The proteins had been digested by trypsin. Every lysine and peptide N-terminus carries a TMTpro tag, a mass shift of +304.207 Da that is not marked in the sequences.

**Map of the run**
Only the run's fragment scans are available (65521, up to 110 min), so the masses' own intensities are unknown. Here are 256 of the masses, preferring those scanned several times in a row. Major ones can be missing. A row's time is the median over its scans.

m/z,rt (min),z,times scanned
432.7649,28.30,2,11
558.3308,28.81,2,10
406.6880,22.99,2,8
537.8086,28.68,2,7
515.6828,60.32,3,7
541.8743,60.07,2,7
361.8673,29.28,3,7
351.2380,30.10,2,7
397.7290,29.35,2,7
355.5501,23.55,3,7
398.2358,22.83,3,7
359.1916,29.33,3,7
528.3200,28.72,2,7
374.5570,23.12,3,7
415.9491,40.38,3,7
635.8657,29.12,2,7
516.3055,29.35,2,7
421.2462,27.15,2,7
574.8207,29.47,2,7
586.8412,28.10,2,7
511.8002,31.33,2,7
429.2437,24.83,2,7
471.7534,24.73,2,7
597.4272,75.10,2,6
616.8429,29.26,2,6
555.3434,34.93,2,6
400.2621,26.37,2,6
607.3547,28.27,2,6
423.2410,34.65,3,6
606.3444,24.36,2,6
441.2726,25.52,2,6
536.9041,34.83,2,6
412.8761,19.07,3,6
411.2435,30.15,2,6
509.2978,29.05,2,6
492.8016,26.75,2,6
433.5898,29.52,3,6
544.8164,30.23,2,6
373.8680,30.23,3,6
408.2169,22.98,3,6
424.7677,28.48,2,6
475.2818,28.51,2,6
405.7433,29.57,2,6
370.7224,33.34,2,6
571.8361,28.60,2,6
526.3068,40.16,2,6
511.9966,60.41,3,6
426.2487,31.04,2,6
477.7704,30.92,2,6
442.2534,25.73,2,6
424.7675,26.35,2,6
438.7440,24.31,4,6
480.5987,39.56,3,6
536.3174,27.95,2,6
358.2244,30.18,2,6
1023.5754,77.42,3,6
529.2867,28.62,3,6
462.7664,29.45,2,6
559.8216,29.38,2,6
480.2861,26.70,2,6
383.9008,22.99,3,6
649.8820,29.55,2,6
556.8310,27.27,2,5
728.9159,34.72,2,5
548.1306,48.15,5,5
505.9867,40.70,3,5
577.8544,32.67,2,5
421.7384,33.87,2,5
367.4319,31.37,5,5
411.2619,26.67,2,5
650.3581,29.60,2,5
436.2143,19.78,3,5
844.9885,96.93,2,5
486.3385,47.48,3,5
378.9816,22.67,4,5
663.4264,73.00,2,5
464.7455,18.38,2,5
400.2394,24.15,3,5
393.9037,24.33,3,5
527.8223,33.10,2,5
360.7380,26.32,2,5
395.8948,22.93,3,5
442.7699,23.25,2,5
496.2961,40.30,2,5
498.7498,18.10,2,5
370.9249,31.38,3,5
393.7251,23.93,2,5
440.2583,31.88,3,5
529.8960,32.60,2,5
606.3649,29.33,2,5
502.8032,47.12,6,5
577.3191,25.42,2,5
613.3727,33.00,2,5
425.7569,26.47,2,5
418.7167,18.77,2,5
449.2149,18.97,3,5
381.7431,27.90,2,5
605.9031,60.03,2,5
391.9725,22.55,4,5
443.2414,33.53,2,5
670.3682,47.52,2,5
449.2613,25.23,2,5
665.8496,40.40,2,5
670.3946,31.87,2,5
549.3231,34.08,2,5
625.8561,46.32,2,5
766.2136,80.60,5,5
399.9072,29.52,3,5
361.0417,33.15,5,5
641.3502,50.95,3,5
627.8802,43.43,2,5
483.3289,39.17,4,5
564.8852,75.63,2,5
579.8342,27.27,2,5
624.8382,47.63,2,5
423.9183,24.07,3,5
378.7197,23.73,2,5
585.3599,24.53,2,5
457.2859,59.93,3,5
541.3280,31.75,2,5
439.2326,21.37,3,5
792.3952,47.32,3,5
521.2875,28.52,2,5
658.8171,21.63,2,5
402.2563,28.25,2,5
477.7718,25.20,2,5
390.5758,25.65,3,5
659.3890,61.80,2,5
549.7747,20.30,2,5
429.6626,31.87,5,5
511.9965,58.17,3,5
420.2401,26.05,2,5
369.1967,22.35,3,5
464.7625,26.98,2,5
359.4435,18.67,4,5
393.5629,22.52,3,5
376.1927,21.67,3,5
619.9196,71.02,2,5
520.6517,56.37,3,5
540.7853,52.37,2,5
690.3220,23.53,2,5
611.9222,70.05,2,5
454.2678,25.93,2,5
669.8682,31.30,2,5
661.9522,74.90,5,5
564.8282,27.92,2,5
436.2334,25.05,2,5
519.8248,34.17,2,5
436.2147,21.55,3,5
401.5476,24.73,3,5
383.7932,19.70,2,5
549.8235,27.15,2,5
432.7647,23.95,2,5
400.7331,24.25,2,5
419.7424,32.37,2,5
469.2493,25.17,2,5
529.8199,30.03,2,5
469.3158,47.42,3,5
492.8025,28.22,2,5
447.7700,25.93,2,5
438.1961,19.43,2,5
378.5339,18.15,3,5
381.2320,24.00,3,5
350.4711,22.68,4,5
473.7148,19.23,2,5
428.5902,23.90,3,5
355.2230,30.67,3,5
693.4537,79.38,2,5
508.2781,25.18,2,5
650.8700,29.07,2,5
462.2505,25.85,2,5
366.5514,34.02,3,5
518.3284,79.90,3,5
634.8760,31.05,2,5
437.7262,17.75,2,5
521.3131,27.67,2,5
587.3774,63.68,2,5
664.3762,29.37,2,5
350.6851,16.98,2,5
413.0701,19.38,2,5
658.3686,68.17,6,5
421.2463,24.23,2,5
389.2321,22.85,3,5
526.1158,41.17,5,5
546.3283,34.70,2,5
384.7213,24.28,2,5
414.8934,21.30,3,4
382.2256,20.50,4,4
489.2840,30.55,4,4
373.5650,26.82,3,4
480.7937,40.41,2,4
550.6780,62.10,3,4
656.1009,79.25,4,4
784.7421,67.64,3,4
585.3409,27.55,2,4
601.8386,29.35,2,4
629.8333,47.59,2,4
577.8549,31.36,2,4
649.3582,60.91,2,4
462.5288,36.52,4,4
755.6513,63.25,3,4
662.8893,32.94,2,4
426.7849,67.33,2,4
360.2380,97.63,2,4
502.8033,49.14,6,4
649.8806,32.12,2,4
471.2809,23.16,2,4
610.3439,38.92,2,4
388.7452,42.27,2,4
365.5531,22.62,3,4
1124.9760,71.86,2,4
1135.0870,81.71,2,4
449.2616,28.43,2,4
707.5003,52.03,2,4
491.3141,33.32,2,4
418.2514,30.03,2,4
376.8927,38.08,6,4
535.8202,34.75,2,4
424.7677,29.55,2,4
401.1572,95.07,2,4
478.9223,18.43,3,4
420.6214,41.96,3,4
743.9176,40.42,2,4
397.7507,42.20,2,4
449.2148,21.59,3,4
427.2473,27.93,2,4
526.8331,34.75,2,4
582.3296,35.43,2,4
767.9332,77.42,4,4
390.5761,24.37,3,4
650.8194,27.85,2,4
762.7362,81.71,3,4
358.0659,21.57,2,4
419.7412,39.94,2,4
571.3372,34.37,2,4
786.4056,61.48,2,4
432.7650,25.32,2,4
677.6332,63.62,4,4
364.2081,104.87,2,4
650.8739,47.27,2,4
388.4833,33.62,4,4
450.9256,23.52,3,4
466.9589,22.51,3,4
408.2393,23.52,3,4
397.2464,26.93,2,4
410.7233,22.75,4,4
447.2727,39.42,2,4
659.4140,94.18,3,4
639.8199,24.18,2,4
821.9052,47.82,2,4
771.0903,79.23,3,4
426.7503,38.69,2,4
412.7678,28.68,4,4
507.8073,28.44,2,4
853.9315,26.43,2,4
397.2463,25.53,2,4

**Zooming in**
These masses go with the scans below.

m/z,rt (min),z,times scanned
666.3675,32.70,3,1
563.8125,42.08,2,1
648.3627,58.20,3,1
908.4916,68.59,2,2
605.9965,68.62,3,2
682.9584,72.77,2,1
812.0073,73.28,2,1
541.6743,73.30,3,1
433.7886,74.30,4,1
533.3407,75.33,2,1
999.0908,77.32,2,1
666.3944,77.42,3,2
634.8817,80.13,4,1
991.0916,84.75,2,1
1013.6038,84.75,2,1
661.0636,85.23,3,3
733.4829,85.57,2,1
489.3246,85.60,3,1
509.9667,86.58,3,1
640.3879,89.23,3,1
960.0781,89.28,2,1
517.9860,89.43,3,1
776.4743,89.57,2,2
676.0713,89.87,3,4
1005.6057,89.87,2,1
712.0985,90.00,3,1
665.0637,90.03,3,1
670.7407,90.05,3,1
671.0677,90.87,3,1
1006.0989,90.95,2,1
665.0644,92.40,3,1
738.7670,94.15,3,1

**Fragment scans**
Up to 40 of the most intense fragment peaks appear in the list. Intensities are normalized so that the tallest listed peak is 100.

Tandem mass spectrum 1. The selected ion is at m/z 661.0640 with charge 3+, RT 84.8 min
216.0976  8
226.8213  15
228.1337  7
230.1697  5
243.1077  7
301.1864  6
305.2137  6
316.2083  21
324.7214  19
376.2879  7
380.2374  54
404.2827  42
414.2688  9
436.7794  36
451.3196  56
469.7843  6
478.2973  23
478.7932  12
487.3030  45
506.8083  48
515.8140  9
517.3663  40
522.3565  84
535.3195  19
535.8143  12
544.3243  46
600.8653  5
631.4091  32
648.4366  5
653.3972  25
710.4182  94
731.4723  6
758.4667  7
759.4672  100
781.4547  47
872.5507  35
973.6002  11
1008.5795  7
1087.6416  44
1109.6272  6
Top hit: VINQLTGGLAGMAK
Match confidence: firm, 99%
Other candidates: nothing close
Annotation: 216.10 -> int TGG; 228.13 -> int IN; 243.11 -> int NQ; 305.21 -> whole tag; 376.29 -> a1; 404.28 -> b1; 451.32 -> y1; 517.37 -> b2; 522.36 -> y2; 631.41 -> b3; 653.40 -> y3; 710.42 -> y4; 731.47 -> a4; 759.47 -> b4; 781.45 -> y5; 872.55 -> b5; 973.60 -> b6; 1008.58 -> y8; 1087.64 -> b8; 1109.63 -> y9

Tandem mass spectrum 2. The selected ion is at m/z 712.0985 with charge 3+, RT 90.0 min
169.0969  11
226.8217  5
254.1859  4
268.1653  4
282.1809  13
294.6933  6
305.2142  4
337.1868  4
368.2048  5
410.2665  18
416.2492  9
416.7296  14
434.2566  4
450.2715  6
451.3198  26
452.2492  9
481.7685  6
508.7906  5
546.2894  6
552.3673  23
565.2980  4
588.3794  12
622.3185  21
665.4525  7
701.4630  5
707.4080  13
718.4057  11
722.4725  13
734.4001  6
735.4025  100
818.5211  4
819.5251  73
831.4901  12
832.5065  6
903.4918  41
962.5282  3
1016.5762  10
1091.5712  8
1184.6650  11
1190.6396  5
Top hit: EMGIPAIVSIPGLTK
Match confidence: firm, 99%
Other candidates: nothing close
Annotation: 169.10 -> int PA; 268.17 -> int GIP; 282.18 -> int IPA; 305.21 -> whole tag; 410.27 -> y5++; 434.26 -> b1; 451.32 -> y1; 552.37 -> y2; 565.30 -> b2; 622.32 -> b3; 665.45 -> y3; 707.41 -> a4; 722.47 -> y4; 735.40 -> b4; 819.53 -> y5; 903.49 -> b6; 1016.58 -> b7; 1184.67 -> b9-H2O
Apparently also in the isolation window: VGEQLMEVLMLHK (3+, m/z 712.41): 588.38 -> y2; 701.46 -> y3; 718.41 -> b4; 831.49 -> b5; 832.51 -> y4; 962.53 -> b6; 1091.57 -> b7; 1190.64 -> b8

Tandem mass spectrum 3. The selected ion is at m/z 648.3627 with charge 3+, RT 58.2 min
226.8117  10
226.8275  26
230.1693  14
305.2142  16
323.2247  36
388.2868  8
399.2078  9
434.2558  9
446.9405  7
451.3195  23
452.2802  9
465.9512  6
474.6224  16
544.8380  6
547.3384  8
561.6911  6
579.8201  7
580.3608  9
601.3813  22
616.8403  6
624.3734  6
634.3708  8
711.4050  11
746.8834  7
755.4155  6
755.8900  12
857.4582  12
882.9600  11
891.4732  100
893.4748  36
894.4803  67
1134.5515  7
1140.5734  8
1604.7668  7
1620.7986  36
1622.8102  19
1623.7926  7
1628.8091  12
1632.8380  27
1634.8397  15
Top hit: EISLRAEEMEK
Match confidence: good, 90%
Other candidates: nothing close
Annotation: 305.21 -> whole tag; 434.26 -> b1; 451.32 -> y1; 452.28 -> b5++; 547.34 -> b2; 580.36 -> y2; 616.84 -> b8++; 634.37 -> b3; 711.41 -> y3; 746.88 -> b10++; 755.42 -> y10++

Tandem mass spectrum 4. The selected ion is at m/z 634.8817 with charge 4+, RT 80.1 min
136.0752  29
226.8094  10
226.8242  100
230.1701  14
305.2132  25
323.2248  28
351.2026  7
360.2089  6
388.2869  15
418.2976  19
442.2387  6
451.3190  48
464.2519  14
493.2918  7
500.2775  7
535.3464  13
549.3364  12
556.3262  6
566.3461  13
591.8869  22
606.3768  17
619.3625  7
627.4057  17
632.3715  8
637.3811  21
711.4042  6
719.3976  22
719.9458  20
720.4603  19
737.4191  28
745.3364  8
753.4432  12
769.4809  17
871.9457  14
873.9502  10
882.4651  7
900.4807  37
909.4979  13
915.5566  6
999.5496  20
Top hit: IMTSYVVGQALKADK
Match confidence: firm, 99%
Other candidates: nothing close
Annotation: 136.08 -> Imm-Y; 305.21 -> whole tag; 418.30 -> b1; 451.32 -> y1; 535.35 -> y4++; 549.34 -> b2; 566.35 -> y2; 591.89 -> y5++; 627.41 -> y6++; 632.37 -> b3-H2O; 637.38 -> y3; 719.95 -> y8++; 737.42 -> b4; 769.48 -> y9++; 882.47 -> b5-H2O; 900.48 -> b5; 999.55 -> b6

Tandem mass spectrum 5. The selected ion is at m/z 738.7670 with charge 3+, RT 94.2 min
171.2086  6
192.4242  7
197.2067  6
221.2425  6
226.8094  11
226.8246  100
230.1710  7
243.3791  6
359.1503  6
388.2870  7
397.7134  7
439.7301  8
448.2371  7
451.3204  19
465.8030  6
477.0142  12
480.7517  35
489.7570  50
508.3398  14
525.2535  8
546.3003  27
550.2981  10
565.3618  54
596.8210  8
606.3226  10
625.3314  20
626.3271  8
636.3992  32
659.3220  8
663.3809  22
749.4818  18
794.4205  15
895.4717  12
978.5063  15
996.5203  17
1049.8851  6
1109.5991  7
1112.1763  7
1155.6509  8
Top hit: MNLMTTITGVVLAGGK
Match confidence: firm, 99%
Other candidates: nothing close
Annotation: 451.32 -> y1; 465.80 -> y7-NH3++; 508.34 -> y2; 550.30 -> b2; 565.36 -> y3; 636.40 -> y4; 663.38 -> b3; 749.48 -> y5; 794.42 -> b4; 895.47 -> b5; 978.51 -> b6-H2O; 996.52 -> b6; 1109.60 -> b7

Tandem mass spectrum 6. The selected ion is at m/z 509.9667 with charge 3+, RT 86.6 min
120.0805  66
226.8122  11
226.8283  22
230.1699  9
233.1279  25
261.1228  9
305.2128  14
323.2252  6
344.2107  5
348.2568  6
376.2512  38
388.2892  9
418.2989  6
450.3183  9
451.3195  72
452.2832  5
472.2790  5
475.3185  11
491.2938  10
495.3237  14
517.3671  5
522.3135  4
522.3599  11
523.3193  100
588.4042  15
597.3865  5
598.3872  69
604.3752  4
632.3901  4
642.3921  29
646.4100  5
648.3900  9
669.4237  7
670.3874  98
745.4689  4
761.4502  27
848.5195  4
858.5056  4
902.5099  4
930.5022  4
Top hit: AFFPYFK
Match confidence: firm, 99%
Other candidates: nothing close
Annotation: 120.08 -> Imm-F; 233.13 -> int PY-CO; 261.12 -> int PY; 305.21 -> whole tag; 348.26 -> a1; 376.25 -> b1; 451.32 -> y1; 495.32 -> a2; 523.32 -> b2; 598.39 -> y2; 642.39 -> a3; 670.39 -> b3; 761.45 -> y3; 858.51 -> y4; 902.51 -> a5; 930.50 -> b5

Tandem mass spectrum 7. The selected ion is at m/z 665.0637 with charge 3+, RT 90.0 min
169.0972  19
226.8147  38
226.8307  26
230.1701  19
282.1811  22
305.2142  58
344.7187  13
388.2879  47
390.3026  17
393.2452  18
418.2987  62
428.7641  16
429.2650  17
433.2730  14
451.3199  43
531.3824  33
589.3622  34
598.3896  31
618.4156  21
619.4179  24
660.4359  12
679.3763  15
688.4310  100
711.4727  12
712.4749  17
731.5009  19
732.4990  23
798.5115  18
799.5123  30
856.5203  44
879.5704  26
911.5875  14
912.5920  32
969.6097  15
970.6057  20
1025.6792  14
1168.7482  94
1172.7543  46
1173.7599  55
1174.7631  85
Top hit: QVGVPALVVFMN[-17.0265]K
Match confidence: fair, 70%
Other candidates: none of these (speculative, 30%)
Annotation: 282.18 -> int PAL; 305.21 -> whole tag; 433.27 -> b1; 451.32 -> y1; 589.36 -> b3; 660.44 -> a4; 679.38 -> y3; 688.43 -> b4; 856.52 -> b6; 969.61 -> b7

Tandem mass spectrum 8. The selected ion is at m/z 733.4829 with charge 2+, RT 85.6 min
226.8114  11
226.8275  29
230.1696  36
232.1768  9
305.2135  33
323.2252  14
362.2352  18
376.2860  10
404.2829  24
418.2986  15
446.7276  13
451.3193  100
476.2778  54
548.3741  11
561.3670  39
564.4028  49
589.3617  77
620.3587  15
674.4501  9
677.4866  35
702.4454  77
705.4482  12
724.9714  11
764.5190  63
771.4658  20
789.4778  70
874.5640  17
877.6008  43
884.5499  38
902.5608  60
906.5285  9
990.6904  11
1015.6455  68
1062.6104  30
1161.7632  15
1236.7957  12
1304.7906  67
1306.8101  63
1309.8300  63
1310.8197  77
Top hit: GNILSLIK
Match confidence: firm, 99%
Other candidates: nothing close
Annotation: 305.21 -> whole tag; 362.24 -> b1; 451.32 -> y1; 476.28 -> b2; 561.37 -> a3; 564.40 -> y2; 589.36 -> b3; 674.45 -> a4; 677.49 -> y3; 702.45 -> b4; 724.97 -> precursor-NH3++; 764.52 -> y4; 771.47 -> b5-H2O; 789.48 -> b5; 874.56 -> a6; 877.60 -> y5; 884.55 -> b6-H2O; 902.56 -> b6; 990.69 -> y6; 1015.65 -> b7

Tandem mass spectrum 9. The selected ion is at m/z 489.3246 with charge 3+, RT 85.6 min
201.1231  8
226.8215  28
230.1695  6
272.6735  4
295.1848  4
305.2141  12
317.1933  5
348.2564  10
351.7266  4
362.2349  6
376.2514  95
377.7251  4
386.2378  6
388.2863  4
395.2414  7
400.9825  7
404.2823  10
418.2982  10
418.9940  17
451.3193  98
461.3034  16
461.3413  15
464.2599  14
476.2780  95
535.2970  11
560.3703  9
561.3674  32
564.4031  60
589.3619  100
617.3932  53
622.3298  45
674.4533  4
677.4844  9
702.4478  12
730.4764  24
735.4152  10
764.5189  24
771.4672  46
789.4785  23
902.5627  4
Same neutral mass as scan 8, at another charge and at about the same time. Shared peaks include that scan's b3, b4, b5, b6, y1, y2, y3 and y4.
Top hit: GNILSLIK
Match confidence: firm, 99%
Other candidates: nothing close
Annotation: 201.12 -> int LS; 305.21 -> whole tag; 362.23 -> b1; 451.32 -> y1; 476.28 -> b2; 561.37 -> a3; 564.40 -> y2; 589.36 -> b3; 674.45 -> a4; 677.48 -> y3; 702.45 -> b4; 764.52 -> y4; 771.47 -> b5-H2O; 789.48 -> b5; 902.56 -> b6

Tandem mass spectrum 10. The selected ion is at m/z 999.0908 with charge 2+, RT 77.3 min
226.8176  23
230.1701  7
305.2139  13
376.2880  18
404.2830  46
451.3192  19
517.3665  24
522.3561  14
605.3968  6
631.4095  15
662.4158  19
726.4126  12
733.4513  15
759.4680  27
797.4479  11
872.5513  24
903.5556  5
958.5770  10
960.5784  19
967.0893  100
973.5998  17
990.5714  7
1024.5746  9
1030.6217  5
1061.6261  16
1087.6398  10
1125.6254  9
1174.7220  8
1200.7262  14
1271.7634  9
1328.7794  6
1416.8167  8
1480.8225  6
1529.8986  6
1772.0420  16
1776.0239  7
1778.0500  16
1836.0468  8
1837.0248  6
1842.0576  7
Compared with scan 1, the neutral mass is about 16.00 Da heavier. Recurring here: scan 1's b2, b3, b4, b5, b6, b8, y1 and y2. Moved by the same mass: that scan's y4 to 726.41, y5 to 797.45, y8 to 1024.57, y9 to 1125.63.
Top hit: VINQLTGGLAGM[+15.9949]AK
Match confidence: firm, 99%
Other candidates: nothing close
Annotation: 305.21 -> whole tag; 376.29 -> a1; 404.28 -> b1; 451.32 -> y1; 517.37 -> b2; 522.36 -> y2; 605.40 -> y3-CH4SO; 631.41 -> b3; 662.42 -> y4-CH4SO; 726.41 -> y4; 733.45 -> y5-CH4SO; 759.47 -> b4; 797.45 -> y5; 872.55 -> b5; 903.56 -> y7-CH4SO; 960.58 -> y8-CH4SO; 967.09 -> precursor-CH4SO++; 973.60 -> b6; 990.57 -> precursor-NH3++; 1024.57 -> y8; 1030.62 -> b7; 1061.63 -> y9-CH4SO; 1087.64 -> b8; 1125.63 -> y9; 1200.73 -> b9; 1271.76 -> b10; 1328.78 -> b11; 1416.82 -> y12-CH4SO; 1480.82 -> y12; 1529.90 -> y13-CH4SO

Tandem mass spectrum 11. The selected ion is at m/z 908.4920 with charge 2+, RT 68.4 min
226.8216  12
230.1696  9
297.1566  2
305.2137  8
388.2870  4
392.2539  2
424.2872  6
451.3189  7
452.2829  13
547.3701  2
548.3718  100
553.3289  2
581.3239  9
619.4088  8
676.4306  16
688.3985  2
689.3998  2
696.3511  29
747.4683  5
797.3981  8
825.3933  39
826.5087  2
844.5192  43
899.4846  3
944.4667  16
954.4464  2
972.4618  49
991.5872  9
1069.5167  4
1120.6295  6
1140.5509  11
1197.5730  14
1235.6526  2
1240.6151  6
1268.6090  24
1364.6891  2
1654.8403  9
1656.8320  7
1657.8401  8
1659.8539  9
Top hit: FEDEFPAGAPK
Match confidence: firm, 99%
Other candidates: nothing close
Annotation: 297.16 -> int PAGA; 305.21 -> whole tag; 424.29 -> a1; 451.32 -> y1; 452.28 -> b1; 548.37 -> y2; 553.33 -> a2; 581.32 -> b2; 619.41 -> y3; 676.43 -> y4; 696.35 -> b3; 747.47 -> y5; 797.40 -> a4; 825.39 -> b4; 844.52 -> y6; 899.48 -> precursor-H2O++; 944.47 -> a5; 954.45 -> b5-H2O; 972.46 -> b5; 991.59 -> y7; 1069.52 -> b6; 1120.63 -> y8; 1140.55 -> b7; 1197.57 -> b8; 1235.65 -> y9; 1240.62 -> a9; 1268.61 -> b9; 1364.69 -> y10

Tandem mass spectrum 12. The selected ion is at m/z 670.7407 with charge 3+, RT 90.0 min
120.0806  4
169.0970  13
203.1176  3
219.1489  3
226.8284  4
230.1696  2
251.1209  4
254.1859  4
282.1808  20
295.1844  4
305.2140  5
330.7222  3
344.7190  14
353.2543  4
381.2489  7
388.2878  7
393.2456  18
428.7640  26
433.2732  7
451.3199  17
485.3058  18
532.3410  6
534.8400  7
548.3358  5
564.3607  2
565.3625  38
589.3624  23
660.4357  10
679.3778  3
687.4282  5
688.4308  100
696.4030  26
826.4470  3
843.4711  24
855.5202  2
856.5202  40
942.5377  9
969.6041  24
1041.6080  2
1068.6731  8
Top hit: QVGVPALVVFMNK
Match confidence: firm, 99%
Other candidates: nothing close
Annotation: 120.08 -> Imm-F; 169.10 -> int PA; 282.18 -> int PAL; 305.21 -> whole tag; 381.25 -> int VPAL; 433.27 -> b1; 451.32 -> y1; 532.34 -> b2; 548.34 -> y2-NH3; 565.36 -> y2; 589.36 -> b3; 660.44 -> a4; 679.38 -> y3-NH3; 688.43 -> b4; 696.40 -> y3; 826.45 -> y4-NH3; 843.47 -> y4; 856.52 -> b6; 942.54 -> y5; 969.60 -> b7; 1041.61 -> y6; 1068.67 -> b8

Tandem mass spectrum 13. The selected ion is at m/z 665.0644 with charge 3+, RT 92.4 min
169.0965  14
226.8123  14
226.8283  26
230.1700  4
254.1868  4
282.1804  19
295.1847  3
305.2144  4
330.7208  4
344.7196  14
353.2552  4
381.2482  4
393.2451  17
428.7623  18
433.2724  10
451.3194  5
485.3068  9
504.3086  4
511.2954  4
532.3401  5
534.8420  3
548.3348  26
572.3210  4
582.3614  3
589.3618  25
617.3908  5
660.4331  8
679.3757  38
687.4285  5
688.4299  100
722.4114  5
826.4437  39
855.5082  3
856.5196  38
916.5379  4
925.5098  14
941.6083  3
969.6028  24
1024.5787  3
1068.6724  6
Against scan 12, the neutral mass is about 17.03 Da lighter. The peaks in common include that scan's b1, b2, b3, b4, b6, b7, b8 and y1. Shifted by that mass: that scan's y2 to 548.33, y3 to 679.38, y4 to 826.44, y5 to 925.51, y6 to 1024.58.
Top hit: QVGVPALVVFMN[-17.0265]K
Match confidence: fair, 75%
Other candidates: none of these (speculative, 25%)
Annotation: 169.10 -> int PA; 282.18 -> int PAL; 305.21 -> whole tag; 381.25 -> int VPAL; 433.27 -> b1; 451.32 -> y1; 532.34 -> b2; 548.33 -> y2; 589.36 -> b3; 660.43 -> a4; 679.38 -> y3; 688.43 -> b4; 826.44 -> y4; 856.52 -> b6; 925.51 -> y5; 941.61 -> a7; 969.60 -> b7; 1024.58 -> y6; 1068.67 -> b8

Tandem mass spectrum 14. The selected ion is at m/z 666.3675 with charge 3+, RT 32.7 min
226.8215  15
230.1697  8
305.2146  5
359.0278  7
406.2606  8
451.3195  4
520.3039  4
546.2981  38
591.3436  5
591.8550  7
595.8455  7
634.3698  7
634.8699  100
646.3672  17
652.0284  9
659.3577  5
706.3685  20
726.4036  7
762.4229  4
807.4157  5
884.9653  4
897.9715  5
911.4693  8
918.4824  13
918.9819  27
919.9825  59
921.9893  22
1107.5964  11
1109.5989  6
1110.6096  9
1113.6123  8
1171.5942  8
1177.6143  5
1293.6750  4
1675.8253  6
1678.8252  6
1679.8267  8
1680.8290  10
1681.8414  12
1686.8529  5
Top hit: TNADTPKDAQTAR
Match confidence: firm, 99%
Other candidates: nothing close
Annotation: 305.21 -> whole tag; 406.26 -> b1; 520.30 -> b2; 546.30 -> y5; 591.34 -> b3; 595.85 -> y8++; 646.37 -> y9++; 706.37 -> b4; 726.40 -> b8++; 807.42 -> b5

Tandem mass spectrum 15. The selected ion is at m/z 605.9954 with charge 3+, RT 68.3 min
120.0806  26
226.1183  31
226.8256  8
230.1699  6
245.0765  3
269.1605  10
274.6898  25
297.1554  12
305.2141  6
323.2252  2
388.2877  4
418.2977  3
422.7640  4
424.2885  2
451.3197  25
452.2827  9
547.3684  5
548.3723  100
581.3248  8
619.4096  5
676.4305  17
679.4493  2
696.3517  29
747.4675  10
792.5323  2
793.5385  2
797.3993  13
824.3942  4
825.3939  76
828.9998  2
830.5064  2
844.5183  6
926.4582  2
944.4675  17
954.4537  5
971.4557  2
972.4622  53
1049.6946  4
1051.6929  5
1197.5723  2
The same neutral mass as scan 11, in a different charge state and at about the same time. Shared peaks include that scan's b5, b8, y1, y2, y3, y4, y5 and y6.
Top hit: FEDEFPAGAPK
Match confidence: firm, 99%
Other candidates: nothing close
Annotation: 120.08 -> Imm-F; 226.12 -> int PAG; 245.08 -> int ED; 274.69 -> y2++; 297.16 -> int PAGA; 305.21 -> whole tag; 422.76 -> y6++; 424.29 -> a1; 451.32 -> y1; 452.28 -> b1; 548.37 -> y2; 581.32 -> b2; 619.41 -> y3; 676.43 -> y4; 696.35 -> b3; 747.47 -> y5; 797.40 -> a4; 825.39 -> b4; 844.52 -> y6; 944.47 -> a5; 954.45 -> b5-H2O; 972.46 -> b5; 1197.57 -> b8

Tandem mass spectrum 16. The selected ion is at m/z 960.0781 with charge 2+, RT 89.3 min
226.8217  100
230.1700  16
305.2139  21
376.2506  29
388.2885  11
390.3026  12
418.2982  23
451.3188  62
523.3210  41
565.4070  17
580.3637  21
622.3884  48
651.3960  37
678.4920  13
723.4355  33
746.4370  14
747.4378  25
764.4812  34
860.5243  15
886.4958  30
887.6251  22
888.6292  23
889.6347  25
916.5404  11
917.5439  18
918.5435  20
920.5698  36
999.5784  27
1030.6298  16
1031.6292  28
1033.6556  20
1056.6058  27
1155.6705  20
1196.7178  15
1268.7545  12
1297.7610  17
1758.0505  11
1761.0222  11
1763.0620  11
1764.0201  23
Top hit: AFVTYLGVIAEK
Match confidence: firm, 99%
Other candidates: nothing close
Annotation: 305.21 -> whole tag; 376.25 -> b1; 451.32 -> y1; 523.32 -> b2; 580.36 -> y2; 622.39 -> b3; 651.40 -> y3; 723.44 -> b4; 764.48 -> y4; 886.50 -> b5; 920.57 -> y6; 999.58 -> b6; 1033.66 -> y7; 1056.61 -> b7; 1155.67 -> b8; 1196.72 -> y8; 1268.75 -> b9; 1297.76 -> y9

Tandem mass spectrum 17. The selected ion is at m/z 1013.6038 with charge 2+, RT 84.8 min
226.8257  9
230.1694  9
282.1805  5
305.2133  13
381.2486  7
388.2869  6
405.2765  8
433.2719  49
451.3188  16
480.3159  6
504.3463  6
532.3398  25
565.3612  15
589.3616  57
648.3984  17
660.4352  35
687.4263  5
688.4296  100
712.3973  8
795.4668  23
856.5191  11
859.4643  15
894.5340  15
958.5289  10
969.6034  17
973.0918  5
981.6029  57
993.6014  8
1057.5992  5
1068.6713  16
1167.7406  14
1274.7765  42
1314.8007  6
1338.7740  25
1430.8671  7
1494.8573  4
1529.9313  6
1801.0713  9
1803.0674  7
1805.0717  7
Compared with scan 12, this peptide measures about 15.99 Da heavier. The peaks in common include scan 12's b2, b3, b4, b6, b7, b8, y1 and y2. Moved by the same mass: that scan's y3 to 712.40, y4 to 859.46, y5 to 958.53, y6 to 1057.60.
Top hit: QVGVPALVVFM[+15.9949]NK
Match confidence: firm, 99%
Other candidates: nothing close
Annotation: 282.18 -> int PAL; 305.21 -> whole tag; 381.25 -> int VPAL; 405.28 -> a1; 433.27 -> b1; 451.32 -> y1; 480.32 -> int PALVV; 504.35 -> a2; 532.34 -> b2; 565.36 -> y2; 589.36 -> b3; 648.40 -> y3-CH4SO; 660.44 -> a4; 688.43 -> b4; 712.40 -> y3; 795.47 -> y4-CH4SO; 856.52 -> b6; 859.46 -> y4; 894.53 -> y5-CH4SO; 958.53 -> y5; 969.60 -> b7; 981.60 -> precursor-CH4SO++; 993.60 -> y6-CH4SO; 1057.60 -> y6; 1068.67 -> b8; 1167.74 -> b9; 1274.78 -> y9-CH4SO; 1314.80 -> b10; 1338.77 -> y9; 1430.87 -> y11-CH4SO; 1494.86 -> y11; 1529.93 -> y12-CH4SO

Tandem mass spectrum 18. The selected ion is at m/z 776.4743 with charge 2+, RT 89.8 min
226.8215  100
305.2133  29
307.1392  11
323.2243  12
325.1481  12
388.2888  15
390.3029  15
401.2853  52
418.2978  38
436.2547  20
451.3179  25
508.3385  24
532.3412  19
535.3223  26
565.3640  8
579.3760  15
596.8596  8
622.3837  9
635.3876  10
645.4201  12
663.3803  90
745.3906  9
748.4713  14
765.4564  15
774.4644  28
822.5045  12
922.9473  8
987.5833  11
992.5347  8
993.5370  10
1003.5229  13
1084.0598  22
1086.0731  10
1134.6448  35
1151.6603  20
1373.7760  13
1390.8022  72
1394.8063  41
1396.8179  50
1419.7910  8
Top hit: LFGVTTLDIIR
Match confidence: firm, 98%
Other candidates: nothing close
Annotation: 305.21 -> whole tag; 390.30 -> a1; 401.29 -> y3; 418.30 -> b1; 565.36 -> b2; 622.38 -> b3; 822.50 -> b5; 987.58 -> y9; 1134.64 -> y10; 1151.66 -> b8

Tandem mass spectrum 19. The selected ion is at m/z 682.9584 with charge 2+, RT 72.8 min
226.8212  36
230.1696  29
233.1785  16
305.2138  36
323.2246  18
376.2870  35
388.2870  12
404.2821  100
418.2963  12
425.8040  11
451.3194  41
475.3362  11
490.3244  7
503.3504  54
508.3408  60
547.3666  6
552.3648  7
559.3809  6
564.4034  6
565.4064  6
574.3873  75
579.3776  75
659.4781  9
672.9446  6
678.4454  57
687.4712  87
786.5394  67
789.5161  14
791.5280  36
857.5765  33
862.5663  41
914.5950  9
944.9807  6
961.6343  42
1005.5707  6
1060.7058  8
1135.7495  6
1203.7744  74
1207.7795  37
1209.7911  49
Top hit: VVALVAGK
Match confidence: firm, 99%
Other candidates: nothing close
Annotation: 305.21 -> whole tag; 376.29 -> a1; 404.28 -> b1; 451.32 -> y1; 503.35 -> b2; 508.34 -> y2; 574.39 -> b3; 579.38 -> y3; 659.48 -> a4; 678.45 -> y4; 687.47 -> b4; 786.54 -> b5; 791.53 -> y5; 857.58 -> b6; 862.57 -> y6; 914.60 -> b7; 961.63 -> y7

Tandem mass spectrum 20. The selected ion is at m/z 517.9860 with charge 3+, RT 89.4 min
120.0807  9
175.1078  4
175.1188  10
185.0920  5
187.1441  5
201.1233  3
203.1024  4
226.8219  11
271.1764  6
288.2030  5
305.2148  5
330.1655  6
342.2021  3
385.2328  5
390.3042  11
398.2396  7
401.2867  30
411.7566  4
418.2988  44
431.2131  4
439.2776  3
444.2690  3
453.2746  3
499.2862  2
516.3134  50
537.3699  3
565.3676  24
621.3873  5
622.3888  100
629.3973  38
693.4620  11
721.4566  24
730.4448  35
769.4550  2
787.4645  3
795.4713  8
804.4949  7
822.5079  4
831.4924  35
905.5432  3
Same neutral mass as scan 18, in a different charge state and at about the same time. Recurring here: that scan's b1, b2, b3, b5 and y3.
Top hit: LFGVTTLDIIR
Match confidence: firm, 99%
Other candidates: nothing close
Annotation: 120.08 -> Imm-F; 175.11 -> int TT-CO; 175.12 -> y1; 185.09 -> int TT-H2O; 201.12 -> int VT; 203.10 -> int TT; 271.18 -> y2-NH3; 288.20 -> y2; 305.21 -> whole tag; 330.17 -> int TLD; 342.20 -> int LDI; 390.30 -> a1; 401.29 -> y3; 418.30 -> b1; 431.21 -> int TTLD; 499.29 -> y4-NH3; 516.31 -> y4; 537.37 -> a2; 565.37 -> b2; 622.39 -> b3; 629.40 -> y5; 693.46 -> a4; 721.46 -> b4; 730.44 -> y6; 804.49 -> b5-H2O; 822.51 -> b5; 831.49 -> y7; 905.54 -> b6-H2O

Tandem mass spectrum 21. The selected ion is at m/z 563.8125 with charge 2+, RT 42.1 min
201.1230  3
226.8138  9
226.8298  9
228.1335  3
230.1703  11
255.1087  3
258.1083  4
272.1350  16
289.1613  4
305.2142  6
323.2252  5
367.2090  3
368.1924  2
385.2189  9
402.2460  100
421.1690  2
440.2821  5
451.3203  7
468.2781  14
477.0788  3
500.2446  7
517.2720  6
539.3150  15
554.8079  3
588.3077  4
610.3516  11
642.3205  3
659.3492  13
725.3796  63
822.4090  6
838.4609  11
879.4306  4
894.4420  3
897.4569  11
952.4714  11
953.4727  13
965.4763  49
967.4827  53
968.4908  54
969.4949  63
Top hit: YAADLNR
Match confidence: firm, 99%
Other candidates: nothing close
Annotation: 228.13 -> int LN; 258.11 -> int AAD; 272.14 -> y2-NH3; 289.16 -> y2; 305.21 -> whole tag; 385.22 -> y3-NH3; 402.25 -> y3; 440.28 -> a1; 468.28 -> b1; 500.24 -> y4-NH3; 517.27 -> y4; 539.32 -> b2; 554.81 -> precursor-H2O++; 588.31 -> y5; 610.35 -> b3; 642.32 -> y6-NH3; 659.35 -> y6; 725.38 -> b4; 838.46 -> b5

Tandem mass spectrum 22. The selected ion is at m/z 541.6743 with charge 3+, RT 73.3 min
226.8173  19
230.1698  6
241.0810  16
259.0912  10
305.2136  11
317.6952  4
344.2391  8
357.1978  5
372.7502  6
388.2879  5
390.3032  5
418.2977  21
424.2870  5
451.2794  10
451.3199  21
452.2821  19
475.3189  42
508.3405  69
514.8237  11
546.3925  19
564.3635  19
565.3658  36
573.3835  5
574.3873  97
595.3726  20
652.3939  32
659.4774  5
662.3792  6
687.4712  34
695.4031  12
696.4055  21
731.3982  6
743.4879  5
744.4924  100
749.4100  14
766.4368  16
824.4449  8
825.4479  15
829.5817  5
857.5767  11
Top hit: IGVLGLNGSGK
Match confidence: firm, 99%
Other candidates: nothing close
Annotation: 305.21 -> whole tag; 317.70 -> y4-H2O++; 390.30 -> a1; 418.30 -> b1; 451.32 -> y1; 475.32 -> b2; 508.34 -> y2; 546.39 -> a3; 574.39 -> b3; 595.37 -> y3; 652.39 -> y4; 659.48 -> a4; 687.47 -> b4; 744.49 -> b5; 749.41 -> y5-NH3; 766.44 -> y5; 829.58 -> a6; 857.58 -> b6

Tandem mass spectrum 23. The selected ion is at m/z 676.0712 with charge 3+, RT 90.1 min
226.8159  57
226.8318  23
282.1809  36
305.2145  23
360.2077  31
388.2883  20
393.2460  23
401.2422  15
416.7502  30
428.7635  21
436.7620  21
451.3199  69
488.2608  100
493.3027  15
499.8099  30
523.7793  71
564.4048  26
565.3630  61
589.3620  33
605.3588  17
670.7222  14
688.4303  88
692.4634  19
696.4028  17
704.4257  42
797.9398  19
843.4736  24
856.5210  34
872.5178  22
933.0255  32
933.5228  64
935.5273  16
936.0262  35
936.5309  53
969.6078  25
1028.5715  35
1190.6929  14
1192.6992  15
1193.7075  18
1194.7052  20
Same neutral mass as scan 17, at another charge, but 5 min later. The peaks in common include scan 17's b3, b4, b6, b7, y1 and y2.
Top hit: QVGVPALVVFM[+15.9949]NK
Match confidence: good, 95%
Other candidates: QVGVP[+15.9949]ALVVFMNK (speculative, 5%)
Annotation, taking the likeliest candidate: 282.18 -> int PAL; 305.21 -> whole tag; 451.32 -> y1; 565.36 -> y2; 589.36 -> b3; 688.43 -> b4; 856.52 -> b6; 969.61 -> b7

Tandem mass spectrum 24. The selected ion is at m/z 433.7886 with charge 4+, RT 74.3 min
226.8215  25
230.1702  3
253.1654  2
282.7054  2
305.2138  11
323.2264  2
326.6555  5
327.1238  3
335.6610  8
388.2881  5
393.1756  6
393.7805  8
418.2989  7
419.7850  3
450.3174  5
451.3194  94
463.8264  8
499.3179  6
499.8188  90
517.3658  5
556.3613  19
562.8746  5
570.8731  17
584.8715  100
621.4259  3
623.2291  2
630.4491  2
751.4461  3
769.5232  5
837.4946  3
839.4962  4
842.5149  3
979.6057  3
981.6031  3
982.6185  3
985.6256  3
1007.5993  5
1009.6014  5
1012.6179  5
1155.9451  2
Top hit: IVIRPDLGIK
Match confidence: firm, 99%
Other candidates: nothing close
Annotation: 282.71 -> y2++; 305.21 -> whole tag; 393.78 -> b4++; 418.30 -> b1; 451.32 -> y1; 499.82 -> b6++; 517.37 -> b2; 556.36 -> b7++; 584.87 -> b8++; 621.43 -> y3; 630.45 -> b3; 769.52 -> b4-NH3; 981.60 -> b6-NH3

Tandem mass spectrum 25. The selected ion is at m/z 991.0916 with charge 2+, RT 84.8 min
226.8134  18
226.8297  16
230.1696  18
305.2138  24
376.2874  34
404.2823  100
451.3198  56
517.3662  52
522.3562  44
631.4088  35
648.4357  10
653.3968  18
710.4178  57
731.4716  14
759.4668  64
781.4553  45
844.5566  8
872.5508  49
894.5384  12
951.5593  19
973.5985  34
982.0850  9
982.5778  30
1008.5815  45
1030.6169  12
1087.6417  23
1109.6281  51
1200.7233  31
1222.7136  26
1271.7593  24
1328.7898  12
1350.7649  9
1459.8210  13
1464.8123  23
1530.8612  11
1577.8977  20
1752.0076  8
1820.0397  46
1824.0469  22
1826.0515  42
Same neutral mass as scan 1, in a different charge state and at about the same time. Shared peaks include that scan's b8, y1, y2, y3, y4, y5, y8 and y9.
Top hit: VINQLTGGLAGMAK
Match confidence: firm, 99%
Other candidates: nothing close
Annotation: 305.21 -> whole tag; 376.29 -> a1; 404.28 -> b1; 451.32 -> y1; 517.37 -> b2; 522.36 -> y2; 631.41 -> b3; 653.40 -> y3; 710.42 -> y4; 731.47 -> a4; 759.47 -> b4; 781.46 -> y5; 844.56 -> a5; 872.55 -> b5; 894.54 -> y6; 951.56 -> y7; 973.60 -> b6; 982.09 -> precursor-H2O++; 982.58 -> precursor-NH3++; 1008.58 -> y8; 1030.62 -> b7; 1087.64 -> b8; 1109.63 -> y9; 1200.72 -> b9; 1222.71 -> y10; 1271.76 -> b10; 1328.79 -> b11; 1350.76 -> y11; 1459.82 -> b12; 1464.81 -> y12; 1530.86 -> b13; 1577.90 -> y13

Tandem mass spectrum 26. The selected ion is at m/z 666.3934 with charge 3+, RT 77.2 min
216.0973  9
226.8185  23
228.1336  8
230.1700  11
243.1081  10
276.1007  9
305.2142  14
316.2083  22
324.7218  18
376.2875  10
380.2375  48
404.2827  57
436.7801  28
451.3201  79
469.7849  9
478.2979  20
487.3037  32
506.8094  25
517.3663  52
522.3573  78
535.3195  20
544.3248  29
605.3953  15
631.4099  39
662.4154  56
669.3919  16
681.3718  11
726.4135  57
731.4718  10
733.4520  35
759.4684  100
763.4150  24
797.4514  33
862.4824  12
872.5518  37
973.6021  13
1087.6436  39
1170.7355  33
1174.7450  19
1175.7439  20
Same neutral mass as scan 10, at another charge and at about the same time. Recurring here: scan 10's b4, b5, b6, b8, y1, y2, y4 and y5.
Top hit: VINQLTGGLAGM[+15.9949]AK
Match confidence: firm, 99%
Other candidates: nothing close
Annotation: 216.10 -> int TGG; 228.13 -> int IN; 243.11 -> int NQ; 276.10 -> int AGM[+15.9949]; 305.21 -> whole tag; 376.29 -> a1; 404.28 -> b1; 451.32 -> y1; 517.37 -> b2; 522.36 -> y2; 605.40 -> y3-CH4SO; 631.41 -> b3; 662.42 -> y4-CH4SO; 669.39 -> y3; 726.41 -> y4; 731.47 -> a4; 733.45 -> y5-CH4SO; 759.47 -> b4; 797.45 -> y5; 872.55 -> b5; 973.60 -> b6; 1087.64 -> b8

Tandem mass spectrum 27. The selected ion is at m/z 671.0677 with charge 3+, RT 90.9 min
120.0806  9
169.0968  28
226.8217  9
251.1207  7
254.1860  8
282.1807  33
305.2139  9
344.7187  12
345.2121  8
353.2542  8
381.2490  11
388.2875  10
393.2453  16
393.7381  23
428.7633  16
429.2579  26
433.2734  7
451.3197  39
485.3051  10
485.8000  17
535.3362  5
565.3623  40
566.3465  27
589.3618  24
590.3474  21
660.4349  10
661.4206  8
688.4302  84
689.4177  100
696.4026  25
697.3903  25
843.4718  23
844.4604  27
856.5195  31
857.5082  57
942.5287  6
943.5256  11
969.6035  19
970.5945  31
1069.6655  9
Top hit: QVGVPALVVFMN[+0.9840]K
Match confidence: speculative, 35%
Other candidates: Q[+0.9840]VGVPALVVFMNK (speculative, 15%); none of these (tentative, 50%)
Annotation, taking the likeliest candidate: 120.08 -> Imm-F; 282.18 -> int PAL; 305.21 -> whole tag; 381.25 -> int VPAL; 433.27 -> b1; 451.32 -> y1; 566.35 -> y2; 589.36 -> b3; 660.43 -> a4; 688.43 -> b4; 697.39 -> y3; 844.46 -> y4; 856.52 -> b6; 943.53 -> y5; 969.60 -> b7

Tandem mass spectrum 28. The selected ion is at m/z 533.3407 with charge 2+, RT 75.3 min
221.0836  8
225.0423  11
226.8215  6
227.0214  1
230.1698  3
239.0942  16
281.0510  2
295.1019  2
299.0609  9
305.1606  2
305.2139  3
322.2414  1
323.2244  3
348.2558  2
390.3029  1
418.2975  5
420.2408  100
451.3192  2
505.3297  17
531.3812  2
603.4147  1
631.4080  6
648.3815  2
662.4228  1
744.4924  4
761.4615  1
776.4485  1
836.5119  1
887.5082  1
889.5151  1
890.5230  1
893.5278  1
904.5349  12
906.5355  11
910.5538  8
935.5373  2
Top hit: LGGVLFR
Match confidence: tentative, 55%
Other candidates: none of these (tentative, 45%)
Annotation: 305.16 -> y2-NH3; 305.21 -> whole tag; 390.30 -> a1; 418.30 -> b1; 603.41 -> a4; 631.41 -> b4; 648.38 -> y6; 744.49 -> b5

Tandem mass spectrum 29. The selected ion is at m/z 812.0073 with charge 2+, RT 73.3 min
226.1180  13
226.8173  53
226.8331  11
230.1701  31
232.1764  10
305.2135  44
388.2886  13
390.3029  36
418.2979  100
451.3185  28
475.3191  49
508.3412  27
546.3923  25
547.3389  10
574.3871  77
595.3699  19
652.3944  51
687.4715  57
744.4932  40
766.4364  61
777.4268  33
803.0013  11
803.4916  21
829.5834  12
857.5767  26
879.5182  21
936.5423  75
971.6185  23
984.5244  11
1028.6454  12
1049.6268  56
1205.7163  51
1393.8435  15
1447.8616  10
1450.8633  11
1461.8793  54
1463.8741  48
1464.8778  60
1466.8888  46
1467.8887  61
The same neutral mass as scan 22, in a different charge state and at about the same time. The peaks in common include scan 22's b4, b5, b6, y1, y2, y3, y4 and y5.
Top hit: IGVLGLNGSGK
Match confidence: firm, 99%
Other candidates: nothing close
Annotation: 305.21 -> whole tag; 390.30 -> a1; 418.30 -> b1; 451.32 -> y1; 475.32 -> b2; 508.34 -> y2; 546.39 -> a3; 574.39 -> b3; 595.37 -> y3; 652.39 -> y4; 687.47 -> b4; 744.49 -> b5; 766.44 -> y5; 803.00 -> precursor-H2O++; 803.49 -> precursor-NH3++; 829.58 -> a6; 857.58 -> b6; 879.52 -> y6; 936.54 -> y7; 971.62 -> b7; 1028.65 -> b8; 1049.63 -> y8; 1205.72 -> y10

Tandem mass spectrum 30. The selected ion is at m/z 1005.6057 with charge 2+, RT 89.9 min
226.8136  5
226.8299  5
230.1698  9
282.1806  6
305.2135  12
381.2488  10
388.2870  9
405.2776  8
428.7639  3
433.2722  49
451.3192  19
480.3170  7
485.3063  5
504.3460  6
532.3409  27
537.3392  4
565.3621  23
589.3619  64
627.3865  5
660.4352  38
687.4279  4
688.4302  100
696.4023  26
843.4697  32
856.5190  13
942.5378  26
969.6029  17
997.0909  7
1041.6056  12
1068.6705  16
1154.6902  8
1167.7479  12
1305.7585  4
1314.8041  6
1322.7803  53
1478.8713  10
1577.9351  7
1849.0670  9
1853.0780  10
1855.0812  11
Same neutral mass as scan 12, at another charge and at about the same time. Shared peaks include scan 12's b7, b8, y1, y2, y3, y4, y5 and y6.
Top hit: QVGVPALVVFMNK
Match confidence: firm, 99%
Other candidates: nothing close
Annotation: 282.18 -> int PAL; 305.21 -> whole tag; 381.25 -> int VPAL; 405.28 -> a1; 433.27 -> b1; 451.32 -> y1; 480.32 -> int PALVV; 504.35 -> a2; 532.34 -> b2; 565.36 -> y2; 589.36 -> b3; 627.39 -> int PALVVF; 660.44 -> a4; 688.43 -> b4; 696.40 -> y3; 843.47 -> y4; 856.52 -> b6; 942.54 -> y5; 969.60 -> b7; 997.09 -> precursor-NH3++; 1041.61 -> y6; 1068.67 -> b8; 1154.69 -> y7; 1167.75 -> b9; 1305.76 -> y9-NH3; 1314.80 -> b10; 1322.78 -> y9; 1478.87 -> y11; 1577.94 -> y12

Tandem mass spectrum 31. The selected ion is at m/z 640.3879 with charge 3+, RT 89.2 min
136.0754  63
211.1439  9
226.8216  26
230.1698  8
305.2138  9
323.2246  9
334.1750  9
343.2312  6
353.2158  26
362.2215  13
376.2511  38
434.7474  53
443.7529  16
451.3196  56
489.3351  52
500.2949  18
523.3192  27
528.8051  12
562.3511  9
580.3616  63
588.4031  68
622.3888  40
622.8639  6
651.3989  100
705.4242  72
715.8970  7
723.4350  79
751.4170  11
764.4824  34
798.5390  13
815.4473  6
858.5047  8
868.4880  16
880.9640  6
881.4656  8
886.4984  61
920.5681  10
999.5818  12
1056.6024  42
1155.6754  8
Same neutral mass as scan 16, in a different charge state and at about the same time. Shared peaks include that scan's b6, b7, b8, y1, y2, y3, y4 and y6.
Top hit: AFVTYLGVIAEK
Match confidence: firm, 99%
Other candidates: nothing close
Annotation: 136.08 -> Imm-Y; 305.21 -> whole tag; 334.18 -> int YLG; 376.25 -> b1; 451.32 -> y1; 523.32 -> b2; 562.35 -> y2-H2O; 580.36 -> y2; 622.39 -> b3; 651.40 -> y3; 705.42 -> b4-H2O; 723.44 -> b4; 764.48 -> y4; 858.50 -> a5; 868.49 -> b5-H2O; 886.50 -> b5; 920.57 -> y6; 999.58 -> b6; 1056.60 -> b7; 1155.68 -> b8

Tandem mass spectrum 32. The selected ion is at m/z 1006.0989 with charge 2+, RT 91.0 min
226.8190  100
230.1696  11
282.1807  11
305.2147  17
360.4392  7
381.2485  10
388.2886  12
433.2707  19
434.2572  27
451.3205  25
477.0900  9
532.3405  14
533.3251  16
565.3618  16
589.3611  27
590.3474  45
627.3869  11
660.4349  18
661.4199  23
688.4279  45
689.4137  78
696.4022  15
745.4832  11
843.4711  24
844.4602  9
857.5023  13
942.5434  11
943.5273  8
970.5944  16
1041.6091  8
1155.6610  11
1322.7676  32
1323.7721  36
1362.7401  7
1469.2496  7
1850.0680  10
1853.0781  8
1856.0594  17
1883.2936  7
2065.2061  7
Compared with scan 12, this peptide measures about 0.98 Da heavier. The peaks in common include that scan's y1, y2, y3, y4, y5 and y6. Shifted by that mass: scan 12's b1 to 434.26, b2 to 533.33, b3 to 590.35, b4 to 689.41, b6 to 857.50.
Top hit: Q[+0.9840]VGVPALVVFMNK
Match confidence: good, 95%
Other candidates: nothing close
Annotation: 282.18 -> int PAL; 305.21 -> whole tag; 381.25 -> int VPAL; 434.26 -> b1; 451.32 -> y1; 533.33 -> b2; 565.36 -> y2; 590.35 -> b3; 627.39 -> int PALVVF; 661.42 -> a4; 689.41 -> b4; 696.40 -> y3; 843.47 -> y4; 857.50 -> b6; 942.54 -> y5; 970.59 -> b7; 1041.61 -> y6

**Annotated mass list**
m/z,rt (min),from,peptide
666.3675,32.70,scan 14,TNADTPKDAQTAR
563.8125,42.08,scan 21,YAADLNR
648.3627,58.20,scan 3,EISLRAEEMEK
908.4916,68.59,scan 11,FEDEFPAGAPK
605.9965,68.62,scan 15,FEDEFPAGAPK
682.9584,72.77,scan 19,VVALVAGK
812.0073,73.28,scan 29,IGVLGLNGSGK
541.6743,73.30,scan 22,IGVLGLNGSGK
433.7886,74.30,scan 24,IVIRPDLGIK
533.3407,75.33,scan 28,LGGVLFR (uncertain)
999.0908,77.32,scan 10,VINQLTGGLAGM[+15.9949]AK
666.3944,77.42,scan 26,VINQLTGGLAGM[+15.9949]AK
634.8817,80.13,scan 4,IMTSYVVGQALKADK
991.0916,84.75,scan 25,VINQLTGGLAGMAK
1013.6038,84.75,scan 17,QVGVPALVVFM[+15.9949]NK
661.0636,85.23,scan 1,VINQLTGGLAGMAK
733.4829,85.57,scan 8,GNILSLIK
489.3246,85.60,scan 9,GNILSLIK
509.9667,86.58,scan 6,AFFPYFK
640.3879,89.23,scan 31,AFVTYLGVIAEK
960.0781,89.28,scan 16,AFVTYLGVIAEK
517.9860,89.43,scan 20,LFGVTTLDIIR
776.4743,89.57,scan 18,LFGVTTLDIIR
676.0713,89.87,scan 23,QVGVPALVVFM[+15.9949]NK (site uncertain)
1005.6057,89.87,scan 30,QVGVPALVVFMNK
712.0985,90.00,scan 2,EMGIPAIVSIPGLTK
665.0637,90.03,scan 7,QVGVPALVVFMN[-17.0265]K (uncertain)
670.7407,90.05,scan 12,QVGVPALVVFMNK
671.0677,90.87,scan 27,QVGVPALVVFMN[+0.9840]K (only a guess)
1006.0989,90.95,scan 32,Q[+0.9840]VGVPALVVFMNK
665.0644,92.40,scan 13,QVGVPALVVFMN[-17.0265]K (uncertain)
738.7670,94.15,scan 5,MNLMTTITGVVLAGGK